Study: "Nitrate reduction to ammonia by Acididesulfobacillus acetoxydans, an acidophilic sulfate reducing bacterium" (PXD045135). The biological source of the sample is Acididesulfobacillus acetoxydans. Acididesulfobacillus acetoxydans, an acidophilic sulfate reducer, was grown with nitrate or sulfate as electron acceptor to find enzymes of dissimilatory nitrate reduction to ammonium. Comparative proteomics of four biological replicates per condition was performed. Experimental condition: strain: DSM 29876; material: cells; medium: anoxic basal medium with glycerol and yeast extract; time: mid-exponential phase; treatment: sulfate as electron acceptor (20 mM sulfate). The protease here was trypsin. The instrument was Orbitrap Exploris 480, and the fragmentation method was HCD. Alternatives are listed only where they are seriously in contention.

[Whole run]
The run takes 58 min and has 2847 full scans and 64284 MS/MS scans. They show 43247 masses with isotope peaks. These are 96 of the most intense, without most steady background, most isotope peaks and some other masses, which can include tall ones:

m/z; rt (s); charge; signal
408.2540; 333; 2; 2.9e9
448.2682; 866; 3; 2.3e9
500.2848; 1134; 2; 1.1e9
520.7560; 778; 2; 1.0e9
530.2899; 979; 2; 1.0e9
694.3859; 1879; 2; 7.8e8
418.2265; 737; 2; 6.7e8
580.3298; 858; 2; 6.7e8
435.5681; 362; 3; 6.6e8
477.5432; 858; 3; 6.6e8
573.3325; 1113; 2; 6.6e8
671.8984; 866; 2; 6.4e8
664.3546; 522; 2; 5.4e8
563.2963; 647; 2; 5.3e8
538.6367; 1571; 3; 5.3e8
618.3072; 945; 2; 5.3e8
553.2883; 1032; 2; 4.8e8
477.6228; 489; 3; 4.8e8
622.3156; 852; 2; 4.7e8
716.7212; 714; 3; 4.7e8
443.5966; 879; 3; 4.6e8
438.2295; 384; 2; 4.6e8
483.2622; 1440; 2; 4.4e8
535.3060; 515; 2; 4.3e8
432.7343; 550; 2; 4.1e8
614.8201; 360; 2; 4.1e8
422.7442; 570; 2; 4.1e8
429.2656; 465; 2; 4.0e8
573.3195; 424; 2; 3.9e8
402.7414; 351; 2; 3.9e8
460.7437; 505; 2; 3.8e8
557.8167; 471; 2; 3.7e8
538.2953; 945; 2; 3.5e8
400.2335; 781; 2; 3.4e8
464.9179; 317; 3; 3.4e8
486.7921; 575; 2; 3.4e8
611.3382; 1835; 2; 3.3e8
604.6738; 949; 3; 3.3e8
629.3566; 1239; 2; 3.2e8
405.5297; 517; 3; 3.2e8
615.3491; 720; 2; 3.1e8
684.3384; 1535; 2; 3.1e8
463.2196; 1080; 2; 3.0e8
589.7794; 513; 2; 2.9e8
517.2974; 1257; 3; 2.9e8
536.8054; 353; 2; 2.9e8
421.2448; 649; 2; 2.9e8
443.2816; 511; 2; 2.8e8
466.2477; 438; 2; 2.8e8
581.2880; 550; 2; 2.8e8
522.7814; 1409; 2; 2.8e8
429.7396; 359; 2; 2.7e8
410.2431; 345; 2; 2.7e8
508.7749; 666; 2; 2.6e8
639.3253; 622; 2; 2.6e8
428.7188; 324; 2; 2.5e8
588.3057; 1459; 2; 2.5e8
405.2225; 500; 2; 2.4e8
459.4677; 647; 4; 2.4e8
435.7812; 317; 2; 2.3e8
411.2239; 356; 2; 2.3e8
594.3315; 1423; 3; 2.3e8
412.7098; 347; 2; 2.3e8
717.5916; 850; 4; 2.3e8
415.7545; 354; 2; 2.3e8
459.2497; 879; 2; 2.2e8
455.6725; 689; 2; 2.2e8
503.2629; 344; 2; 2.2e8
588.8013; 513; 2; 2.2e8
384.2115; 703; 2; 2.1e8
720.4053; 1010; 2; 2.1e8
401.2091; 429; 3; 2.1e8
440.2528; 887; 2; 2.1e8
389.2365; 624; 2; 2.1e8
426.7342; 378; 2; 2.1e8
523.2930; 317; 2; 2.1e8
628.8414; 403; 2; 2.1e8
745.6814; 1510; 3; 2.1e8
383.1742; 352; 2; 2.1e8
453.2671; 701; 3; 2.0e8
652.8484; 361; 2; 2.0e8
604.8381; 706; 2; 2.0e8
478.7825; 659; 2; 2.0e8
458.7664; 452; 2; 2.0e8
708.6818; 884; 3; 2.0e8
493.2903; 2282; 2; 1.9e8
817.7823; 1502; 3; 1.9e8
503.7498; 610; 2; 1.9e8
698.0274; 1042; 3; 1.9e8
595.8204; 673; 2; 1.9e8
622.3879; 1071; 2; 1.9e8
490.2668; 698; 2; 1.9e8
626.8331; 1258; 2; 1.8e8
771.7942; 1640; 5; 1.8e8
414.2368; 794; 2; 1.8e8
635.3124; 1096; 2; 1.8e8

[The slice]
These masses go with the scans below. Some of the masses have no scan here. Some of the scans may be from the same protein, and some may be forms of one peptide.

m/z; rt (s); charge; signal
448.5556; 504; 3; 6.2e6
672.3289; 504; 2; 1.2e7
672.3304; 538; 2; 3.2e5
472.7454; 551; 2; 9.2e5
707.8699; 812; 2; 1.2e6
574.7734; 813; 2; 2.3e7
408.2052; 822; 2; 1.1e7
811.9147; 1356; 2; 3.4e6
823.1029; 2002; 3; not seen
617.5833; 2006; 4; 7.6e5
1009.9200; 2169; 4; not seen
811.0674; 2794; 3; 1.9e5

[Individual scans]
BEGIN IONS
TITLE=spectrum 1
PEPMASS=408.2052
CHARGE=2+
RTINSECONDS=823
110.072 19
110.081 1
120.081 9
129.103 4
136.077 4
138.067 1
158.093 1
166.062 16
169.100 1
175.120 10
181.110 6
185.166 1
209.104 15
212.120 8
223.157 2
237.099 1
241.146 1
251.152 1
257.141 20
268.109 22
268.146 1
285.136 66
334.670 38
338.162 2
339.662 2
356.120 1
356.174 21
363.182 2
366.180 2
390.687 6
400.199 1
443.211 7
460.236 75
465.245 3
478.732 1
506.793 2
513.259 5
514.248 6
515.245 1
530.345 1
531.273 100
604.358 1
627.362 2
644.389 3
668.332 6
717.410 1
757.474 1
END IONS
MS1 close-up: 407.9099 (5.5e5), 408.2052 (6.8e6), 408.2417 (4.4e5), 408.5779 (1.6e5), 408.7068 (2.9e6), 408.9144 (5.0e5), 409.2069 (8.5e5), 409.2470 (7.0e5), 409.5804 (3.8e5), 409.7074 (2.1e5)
Assignments: y(1) 175.120; y(3) 363.182; y(4) 460.236; y(5) 531.273; y(6) 668.332; y(6)²⁺ 334.670; b(2) 285.136; b(3) 356.174; y(1)-NH3 158.093; y(4)-NH3 443.211; y(5)-NH3 514.248; b(3)-H2O 338.162; a(2) 257.141; AP internal 169.100; HA-CO internal 181.110; HA internal 209.104; imm(H) 110.072; imm(F) 120.081
Call: FHAPGMR, firm, 99%
Protein: Aspartate-semialdehyde dehydrogenase (asd, A0A8S0WH87)

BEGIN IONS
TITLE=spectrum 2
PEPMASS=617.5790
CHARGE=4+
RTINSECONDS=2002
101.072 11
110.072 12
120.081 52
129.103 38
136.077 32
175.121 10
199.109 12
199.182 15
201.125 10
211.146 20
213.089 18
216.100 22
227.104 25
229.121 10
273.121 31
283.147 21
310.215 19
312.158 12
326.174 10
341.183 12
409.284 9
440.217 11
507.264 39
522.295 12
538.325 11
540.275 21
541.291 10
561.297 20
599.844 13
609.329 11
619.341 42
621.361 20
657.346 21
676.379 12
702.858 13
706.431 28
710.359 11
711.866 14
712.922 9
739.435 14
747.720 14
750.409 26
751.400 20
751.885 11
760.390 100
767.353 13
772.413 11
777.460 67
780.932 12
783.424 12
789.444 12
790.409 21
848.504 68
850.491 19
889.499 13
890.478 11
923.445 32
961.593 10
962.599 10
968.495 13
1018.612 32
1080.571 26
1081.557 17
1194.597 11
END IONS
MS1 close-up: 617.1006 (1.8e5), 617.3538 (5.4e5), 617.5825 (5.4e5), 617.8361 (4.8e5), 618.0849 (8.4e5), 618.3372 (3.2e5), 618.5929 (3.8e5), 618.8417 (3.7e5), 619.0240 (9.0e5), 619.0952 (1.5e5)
Assignments: y(5) 739.435; y(8) 1080.571; y(9) 1194.597; y(11)²⁺ 711.866; y(12)²⁺ 760.390; y(12)³⁺ 507.264; y(17)³⁺ 676.379; b(2) 229.121; b(3) 326.174; b(5) 540.275; b(7) 750.409; y(1)-H2O 129.103; y(4)-NH3 609.329; y(11)-H2O²⁺ 702.858; y(12)-NH3²⁺ 751.885; a(2) 201.125; VPL internal 310.215; PDV internal 312.158; VPLV internal 409.284; PEVN internal 440.217; PDVPL internal 522.295; PDVPLV internal 621.361; imm(H) 110.072
Call: LDPDVPLVVPEVNPEDIRWHK, good, 90%
Protein: Aspartate-semialdehyde dehydrogenase (asd, A0A8S0WH87)
Further peaks fit a co-eluting peptide: TNGLAATLAFVR, 2+, precursor 617.35. Ions: y(1) 175.121; b(2) 216.100; b(3) 273.121; y(6) 706.431; y(8) 848.504; y(9) 961.593; y(10) 1018.612

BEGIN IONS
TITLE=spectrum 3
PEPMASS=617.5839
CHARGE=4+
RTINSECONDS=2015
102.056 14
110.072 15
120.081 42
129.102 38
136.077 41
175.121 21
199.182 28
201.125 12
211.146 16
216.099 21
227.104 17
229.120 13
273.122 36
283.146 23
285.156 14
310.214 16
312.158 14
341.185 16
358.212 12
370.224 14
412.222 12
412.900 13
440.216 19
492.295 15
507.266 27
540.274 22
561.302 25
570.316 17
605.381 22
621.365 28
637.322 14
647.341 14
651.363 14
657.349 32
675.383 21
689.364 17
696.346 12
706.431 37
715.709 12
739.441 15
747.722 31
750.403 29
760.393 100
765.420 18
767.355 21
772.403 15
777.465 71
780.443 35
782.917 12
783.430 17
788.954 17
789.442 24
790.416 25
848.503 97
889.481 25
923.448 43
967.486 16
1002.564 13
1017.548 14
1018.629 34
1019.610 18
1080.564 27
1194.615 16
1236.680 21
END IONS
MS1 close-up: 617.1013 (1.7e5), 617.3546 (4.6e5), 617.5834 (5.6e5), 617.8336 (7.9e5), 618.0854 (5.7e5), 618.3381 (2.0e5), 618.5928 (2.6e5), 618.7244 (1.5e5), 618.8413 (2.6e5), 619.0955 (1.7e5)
The same precursor as scan 2 and at about the same time. Recurring here: scan 2's b(2), b(5), b(7), y(5), y(8), y(9), y(12)²⁺ and y(12)³⁺.
Assignments: y(5) 739.441; y(5)²⁺ 370.224; y(8) 1080.564; y(9) 1194.615; y(10)²⁺ 647.341; y(12)²⁺ 760.393; y(12)³⁺ 507.266; b(2) 229.120; b(5) 540.274; b(6) 637.322; b(7) 750.403; y(1)-H2O 129.102; a(2) 201.125; VPL internal 310.214; PDV internal 312.158; PEVN internal 440.216; PDVPLV internal 621.365; imm(E) 102.056; imm(H) 110.072
Call: LDPDVPLVVPEVNPEDIRWHK, good, 90%
Protein: Aspartate-semialdehyde dehydrogenase (asd, A0A8S0WH87)
Further peaks fit a co-eluting peptide: TNGLAATLAFVR, 2+, precursor 617.35. Ions: y(1) 175.121; b(2) 216.099; b(3) 273.122; y(4) 492.295; y(5) 605.381; y(6) 706.431; y(7) 777.465; y(8) 848.503

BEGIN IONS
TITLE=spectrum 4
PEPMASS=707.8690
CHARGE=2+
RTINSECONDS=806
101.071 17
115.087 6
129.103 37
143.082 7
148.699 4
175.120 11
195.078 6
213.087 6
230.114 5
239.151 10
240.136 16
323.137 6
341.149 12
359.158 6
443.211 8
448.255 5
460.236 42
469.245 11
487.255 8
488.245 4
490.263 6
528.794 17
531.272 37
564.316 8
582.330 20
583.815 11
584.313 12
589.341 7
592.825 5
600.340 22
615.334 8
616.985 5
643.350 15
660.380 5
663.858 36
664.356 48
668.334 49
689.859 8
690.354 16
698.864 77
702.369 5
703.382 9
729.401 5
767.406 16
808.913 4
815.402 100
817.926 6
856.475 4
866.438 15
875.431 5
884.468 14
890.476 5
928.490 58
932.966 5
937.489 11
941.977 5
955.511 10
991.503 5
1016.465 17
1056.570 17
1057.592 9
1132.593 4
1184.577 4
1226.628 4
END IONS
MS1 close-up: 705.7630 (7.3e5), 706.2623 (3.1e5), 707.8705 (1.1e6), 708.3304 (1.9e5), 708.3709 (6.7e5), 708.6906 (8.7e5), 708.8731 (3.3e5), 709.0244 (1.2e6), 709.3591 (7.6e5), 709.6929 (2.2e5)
Relative to scan 1, this peptide measures about 599.33 Da heavier. Shared peaks include scan 1's y(1), y(4), y(5) and y(6). Shifted by that mass: that scan's b(2) to 884.468 (b(7) here), b(3) to 955.511 (b(8) here).
Assignments: y(1) 175.120; y(4) 460.236; y(5) 531.272; y(6) 668.334; y(7) 815.402; y(8) 928.490; y(9)²⁺ 528.794; y(10)²⁺ 592.825; y(11)²⁺ 643.350; b(3) 359.158; b(4) 487.255; b(5) 600.340; b(7) 884.468; b(8) 955.511; y(4)-NH3 443.211; y(10)-NH3²⁺ 584.313; b(2)-H2O 213.087; b(3)-H2O 341.149; b(4)-H2O 469.245; b(5)-H2O 582.330; b(6)-H2O 729.401; b(8)-H2O 937.489; a(7) 856.475; precursor-H2O²⁺ 698.864; TQ internal 230.114; imm(Q) 101.071
Call: ETQKIFHAPGMR, firm, 99%
Protein: Aspartate-semialdehyde dehydrogenase (asd, A0A8S0WH87)

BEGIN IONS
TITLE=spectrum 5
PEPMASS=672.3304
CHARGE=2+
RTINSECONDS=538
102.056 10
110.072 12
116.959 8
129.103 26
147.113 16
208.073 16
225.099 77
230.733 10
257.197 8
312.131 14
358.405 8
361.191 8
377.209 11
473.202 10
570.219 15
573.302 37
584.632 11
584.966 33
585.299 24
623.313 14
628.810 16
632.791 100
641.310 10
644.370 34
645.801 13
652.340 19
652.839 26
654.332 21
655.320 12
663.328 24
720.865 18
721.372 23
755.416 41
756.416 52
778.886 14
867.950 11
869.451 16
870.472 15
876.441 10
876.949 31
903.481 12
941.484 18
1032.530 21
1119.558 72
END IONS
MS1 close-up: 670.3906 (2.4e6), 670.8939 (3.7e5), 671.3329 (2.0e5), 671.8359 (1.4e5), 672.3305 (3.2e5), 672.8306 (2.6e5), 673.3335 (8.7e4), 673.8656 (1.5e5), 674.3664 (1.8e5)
Assignments: y(1) 147.113; y(3) 377.209; y(8) 903.481; y(9) 1032.530; y(10) 1119.558; y(11)²⁺ 628.810; b(2) 225.099; b(3) 312.131; y(1)-H2O 129.103; precursor-H2O²⁺ 663.328; imm(E) 102.056; imm(H) 110.072
Call: SHSEALNVETEK, firm, 99%
Protein: Aspartate-semialdehyde dehydrogenase (asd, A0A8S0WH87)

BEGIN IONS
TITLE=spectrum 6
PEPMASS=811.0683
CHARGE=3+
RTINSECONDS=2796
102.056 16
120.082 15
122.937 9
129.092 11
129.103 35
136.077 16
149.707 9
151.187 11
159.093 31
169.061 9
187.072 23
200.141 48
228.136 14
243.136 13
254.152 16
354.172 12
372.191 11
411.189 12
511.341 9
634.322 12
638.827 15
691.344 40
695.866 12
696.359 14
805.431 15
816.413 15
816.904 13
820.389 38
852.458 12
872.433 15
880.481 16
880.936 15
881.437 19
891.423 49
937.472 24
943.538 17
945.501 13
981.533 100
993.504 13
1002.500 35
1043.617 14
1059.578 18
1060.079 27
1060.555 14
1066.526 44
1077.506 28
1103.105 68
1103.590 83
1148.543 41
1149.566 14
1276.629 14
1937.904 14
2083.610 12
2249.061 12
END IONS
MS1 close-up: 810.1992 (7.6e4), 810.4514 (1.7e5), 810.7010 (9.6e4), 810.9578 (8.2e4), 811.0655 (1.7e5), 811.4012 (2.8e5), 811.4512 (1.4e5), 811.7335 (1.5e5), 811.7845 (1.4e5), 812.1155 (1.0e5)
Assignments: y(6) 634.322; y(7) 691.344; y(8) 820.389; y(9) 891.423; y(10) 1077.506; y(11) 1148.543; y(12) 1276.629; y(12)²⁺ 638.827; y(15)²⁺ 816.413; y(16)²⁺ 880.936; y(17)²⁺ 937.472; y(19)²⁺ 1066.526; b(2) 187.072; y(16)-NH3²⁺ 872.433; y(18)-NH3²⁺ 993.504; b(2)-H2O 169.061; b(4)-H2O 411.189; a(1) 102.056; imm(W) 159.093; y(16)²⁺ iso1 881.437
Call: EGIEELENQLKAWAEGADSVSR, firm, 99%
Protein: Aspartate-semialdehyde dehydrogenase (asd, A0A8S0WH87)

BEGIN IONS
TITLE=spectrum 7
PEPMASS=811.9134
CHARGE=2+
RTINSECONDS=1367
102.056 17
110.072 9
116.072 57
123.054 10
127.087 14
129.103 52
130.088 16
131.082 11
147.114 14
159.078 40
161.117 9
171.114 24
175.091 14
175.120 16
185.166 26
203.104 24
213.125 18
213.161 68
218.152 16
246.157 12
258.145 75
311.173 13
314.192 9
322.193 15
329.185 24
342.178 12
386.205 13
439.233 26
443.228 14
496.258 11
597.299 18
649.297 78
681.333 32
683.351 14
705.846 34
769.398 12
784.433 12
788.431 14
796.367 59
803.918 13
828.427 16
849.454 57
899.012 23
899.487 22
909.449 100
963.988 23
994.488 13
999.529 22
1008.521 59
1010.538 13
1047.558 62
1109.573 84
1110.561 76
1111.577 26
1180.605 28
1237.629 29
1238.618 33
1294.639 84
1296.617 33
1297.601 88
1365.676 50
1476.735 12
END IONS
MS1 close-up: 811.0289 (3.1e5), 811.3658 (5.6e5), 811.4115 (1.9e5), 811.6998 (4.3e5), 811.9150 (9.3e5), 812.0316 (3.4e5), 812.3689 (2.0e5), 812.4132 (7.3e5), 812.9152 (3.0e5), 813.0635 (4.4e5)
Assignments: y(1) 175.120; y(2) 322.193; y(6) 681.333; y(7) 796.367; y(8) 909.449; y(9) 1008.521; y(10) 1109.573; y(11) 1180.605; y(12) 1237.629; y(13) 1294.639; y(14) 1365.676; y(14)²⁺ 683.351; b(2) 159.078; b(3) 258.145; b(4) 329.185; b(5) 386.205; b(6) 443.228; b(4)-H2O 311.173; b(7)-H2O 496.258; b(8)-H2O 597.299; a(2) 131.082; AV internal 171.114; VI-CO internal 185.166; VI internal 213.161
Call: SAVAGGATVIDNSSAFR, firm, 99%
Protein: Aspartate-semialdehyde dehydrogenase (asd, A0A8S0WH87)

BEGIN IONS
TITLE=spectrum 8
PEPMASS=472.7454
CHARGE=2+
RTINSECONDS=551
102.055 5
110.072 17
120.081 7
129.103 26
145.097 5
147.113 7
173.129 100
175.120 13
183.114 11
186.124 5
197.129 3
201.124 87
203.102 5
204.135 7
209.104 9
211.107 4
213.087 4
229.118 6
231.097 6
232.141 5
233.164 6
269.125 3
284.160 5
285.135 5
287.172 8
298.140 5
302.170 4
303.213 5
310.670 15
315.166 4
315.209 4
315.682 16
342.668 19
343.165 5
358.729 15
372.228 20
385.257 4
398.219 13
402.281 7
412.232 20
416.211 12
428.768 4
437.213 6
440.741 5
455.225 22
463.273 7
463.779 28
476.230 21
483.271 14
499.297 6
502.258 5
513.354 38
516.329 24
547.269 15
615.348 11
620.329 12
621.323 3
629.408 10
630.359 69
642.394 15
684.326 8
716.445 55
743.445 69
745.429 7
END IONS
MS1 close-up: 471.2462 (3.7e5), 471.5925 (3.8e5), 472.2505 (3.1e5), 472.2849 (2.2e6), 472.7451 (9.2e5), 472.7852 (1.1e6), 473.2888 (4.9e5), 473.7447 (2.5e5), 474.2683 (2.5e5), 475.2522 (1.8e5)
Assignments: y(1) 175.120; y(4) 476.230; y(5) 547.269; y(6) 684.326; y(6)²⁺ 342.668; b(3) 398.219; y(4)-CH4SO 412.232; y(5)-CH4SO 483.271; y(6)-CH4SO 620.329; y(6)-CH4SO²⁺ 310.670; a(2) 233.164; imm(H) 110.072; imm(F) 120.081
Call: IFHAPGM(ox)R, good, 90%
Protein: Aspartate-semialdehyde dehydrogenase (asd, A0A8S0WH87)
Further peaks fit a co-eluting peptide: EVSLNVKR, 2+, precursor 472.78. Ions: b(2) 229.118; y(2) 303.213; y(3) 402.281; y(4) 516.329; y(5) 629.408; y(6) 716.445

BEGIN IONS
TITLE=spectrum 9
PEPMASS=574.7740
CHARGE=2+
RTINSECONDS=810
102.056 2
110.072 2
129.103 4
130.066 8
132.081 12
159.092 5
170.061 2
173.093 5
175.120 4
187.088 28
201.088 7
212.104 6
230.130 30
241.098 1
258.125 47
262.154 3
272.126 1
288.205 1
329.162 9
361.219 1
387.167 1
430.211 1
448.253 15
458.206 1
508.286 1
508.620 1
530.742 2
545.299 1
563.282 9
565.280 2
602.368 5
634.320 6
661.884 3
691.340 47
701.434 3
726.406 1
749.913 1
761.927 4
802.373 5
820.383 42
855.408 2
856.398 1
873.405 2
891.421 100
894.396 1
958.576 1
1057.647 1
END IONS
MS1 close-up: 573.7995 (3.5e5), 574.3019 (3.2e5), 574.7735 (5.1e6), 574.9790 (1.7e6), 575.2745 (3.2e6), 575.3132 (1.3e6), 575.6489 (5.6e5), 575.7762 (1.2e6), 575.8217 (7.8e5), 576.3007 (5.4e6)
Against scan 6, this peptide measures about 1282.65 Da lighter. Shared peaks include scan 6's y(6), y(7), y(8) and y(9).
Assignments: y(1) 175.120; y(2) 262.154; y(3) 361.219; y(4) 448.253; y(5) 563.282; y(6) 634.320; y(7) 691.340; y(8) 820.383; y(9) 891.421; b(2) 258.125; b(3) 329.162; b(4) 458.206; y(8)-H2O 802.373; y(9)-H2O 873.405; y(10)-NH3²⁺ 530.742; a(2) 230.130; a(4) 430.211; WAE internal 387.167; imm(E) 102.056; imm(W) 159.092
Call: AWAEGADSVSR, firm, 99%
Protein: Aspartate-semialdehyde dehydrogenase (asd, A0A8S0WH87)
Further peaks fit a co-eluting peptide: AEAEHQVEKVGKELR, 3+, precursor 574.98. Ions: b(2) 201.088; b(3) 272.126; y(2) 288.205; y(5) 602.368; y(6) 701.434; b(8) 894.396; y(8) 958.576; y(9) 1057.647

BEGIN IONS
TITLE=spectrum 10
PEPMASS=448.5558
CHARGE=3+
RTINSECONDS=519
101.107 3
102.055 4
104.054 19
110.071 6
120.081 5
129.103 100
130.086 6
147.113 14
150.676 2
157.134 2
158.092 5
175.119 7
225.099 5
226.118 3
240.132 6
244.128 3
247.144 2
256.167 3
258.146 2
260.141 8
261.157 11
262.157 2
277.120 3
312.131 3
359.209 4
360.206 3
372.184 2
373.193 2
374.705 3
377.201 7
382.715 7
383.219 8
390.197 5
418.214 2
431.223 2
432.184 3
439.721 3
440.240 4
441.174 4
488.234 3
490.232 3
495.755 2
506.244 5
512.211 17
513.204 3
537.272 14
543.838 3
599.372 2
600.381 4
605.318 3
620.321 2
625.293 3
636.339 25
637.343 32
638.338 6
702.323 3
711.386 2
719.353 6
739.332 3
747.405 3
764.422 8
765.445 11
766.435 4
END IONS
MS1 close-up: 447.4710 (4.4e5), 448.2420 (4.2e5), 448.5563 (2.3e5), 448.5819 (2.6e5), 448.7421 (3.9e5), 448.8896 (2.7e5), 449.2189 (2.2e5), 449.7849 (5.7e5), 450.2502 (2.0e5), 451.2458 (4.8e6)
The same neutral mass as scan 5, at another charge and at about the same time. Recurring here: that scan's b(2), b(3), y(1) and y(3).
Assignments: y(1) 147.113; y(3) 377.201; y(4) 506.244; y(5) 605.318; y(6) 719.353; b(2) 225.099; b(3) 312.131; b(4) 441.174; b(5) 512.211; b(6) 625.293; b(7) 739.332; y(1)-H2O 129.103; y(1)-NH3 130.086; y(2)-H2O 258.146; y(4)-H2O 488.234; y(6)-NH3 702.323; imm(K) 101.107; imm(E) 102.055; imm(H) 110.071
Call: SHSEALNVETEK, firm, 99%
Protein: Aspartate-semialdehyde dehydrogenase (asd, A0A8S0WH87)

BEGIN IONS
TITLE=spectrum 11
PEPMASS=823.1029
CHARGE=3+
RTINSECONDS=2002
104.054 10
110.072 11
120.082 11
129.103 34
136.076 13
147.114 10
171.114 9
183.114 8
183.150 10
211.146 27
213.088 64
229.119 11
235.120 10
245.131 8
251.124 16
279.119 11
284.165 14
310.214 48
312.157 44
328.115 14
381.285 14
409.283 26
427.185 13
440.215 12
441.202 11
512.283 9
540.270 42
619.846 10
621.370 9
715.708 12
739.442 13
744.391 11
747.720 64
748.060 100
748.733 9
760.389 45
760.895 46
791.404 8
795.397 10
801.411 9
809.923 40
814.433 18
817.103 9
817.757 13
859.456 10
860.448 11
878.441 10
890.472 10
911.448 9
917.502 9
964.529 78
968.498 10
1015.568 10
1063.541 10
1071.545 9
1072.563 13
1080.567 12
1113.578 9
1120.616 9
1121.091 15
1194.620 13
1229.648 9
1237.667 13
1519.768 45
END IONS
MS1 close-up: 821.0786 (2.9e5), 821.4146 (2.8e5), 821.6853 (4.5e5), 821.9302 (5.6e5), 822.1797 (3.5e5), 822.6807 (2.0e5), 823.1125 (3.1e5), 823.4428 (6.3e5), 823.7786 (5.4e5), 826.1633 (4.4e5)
Same neutral mass as scan 2, at another charge and at about the same time. Recurring here: scan 2's b(2), b(5), y(5), y(8), y(9) and y(12)²⁺.
Assignments: y(1) 147.114; y(5) 739.442; y(8) 1080.567; y(9) 1194.620; y(12) 1519.768; y(12)²⁺ 760.389; y(13)²⁺ 809.923; y(14)²⁺ 859.456; y(16)²⁺ 964.529; b(2) 229.119; b(4) 441.202; b(5) 540.270; y(1)-H2O 129.103; y(8)-NH3 1063.541; y(13)-NH3²⁺ 801.411; precursor-H2O³⁺ 817.103; VPL internal 310.214; PDV internal 312.157; DPD internal 328.115; VPLV internal 409.283; DPDV internal 427.185; PEVN internal 440.215; imm(H) 110.072; y(12)²⁺ iso1 760.895
Call: LDPDVPLVVPEVNPEDIRWHK, good, 90%
Protein: Aspartate-semialdehyde dehydrogenase (asd, A0A8S0WH87)

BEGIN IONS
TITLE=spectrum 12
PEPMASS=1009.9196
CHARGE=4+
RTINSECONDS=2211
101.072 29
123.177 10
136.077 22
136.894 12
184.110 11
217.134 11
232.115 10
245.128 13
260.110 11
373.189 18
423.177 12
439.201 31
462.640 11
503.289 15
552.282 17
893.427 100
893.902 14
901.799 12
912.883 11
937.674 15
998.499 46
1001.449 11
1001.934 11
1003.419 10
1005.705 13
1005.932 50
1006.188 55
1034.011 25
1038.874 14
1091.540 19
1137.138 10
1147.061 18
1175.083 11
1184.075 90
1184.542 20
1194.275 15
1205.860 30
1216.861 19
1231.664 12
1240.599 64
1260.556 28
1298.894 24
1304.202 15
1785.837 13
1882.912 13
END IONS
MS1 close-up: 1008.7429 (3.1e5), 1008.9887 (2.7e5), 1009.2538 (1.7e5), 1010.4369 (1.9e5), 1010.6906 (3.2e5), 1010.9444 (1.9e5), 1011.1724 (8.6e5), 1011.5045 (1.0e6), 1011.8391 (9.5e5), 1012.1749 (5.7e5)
Assignments: no assignments
Call: none found

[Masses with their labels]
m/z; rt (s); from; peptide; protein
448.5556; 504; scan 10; SHSEALNVETEK; asd
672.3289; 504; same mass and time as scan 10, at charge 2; SHSEALNVETEK; asd
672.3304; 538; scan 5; SHSEALNVETEK; asd
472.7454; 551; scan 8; IFHAPGM(ox)R; asd
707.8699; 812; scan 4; ETQKIFHAPGMR; asd
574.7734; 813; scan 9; AWAEGADSVSR; asd
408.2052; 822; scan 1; FHAPGMR; asd
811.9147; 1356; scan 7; SAVAGGATVIDNSSAFR; asd
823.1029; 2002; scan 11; LDPDVPLVVPEVNPEDIRWHK; asd
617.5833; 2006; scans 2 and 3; LDPDVPLVVPEVNPEDIRWHK; asd
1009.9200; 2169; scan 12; no label; -
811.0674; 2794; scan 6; EGIEELENQLKAWAEGADSVSR; asd

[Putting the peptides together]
- Scans 1, 2, 3, 4, 5, 6, 7, 8, 9, 10 and 11: 8 peptides of Aspartate-semialdehyde dehydrogenase (asd, A0A8S0WH87). These scans cover residues 81-118, 161-182, 214-225 and 238-249 of its 330 residues.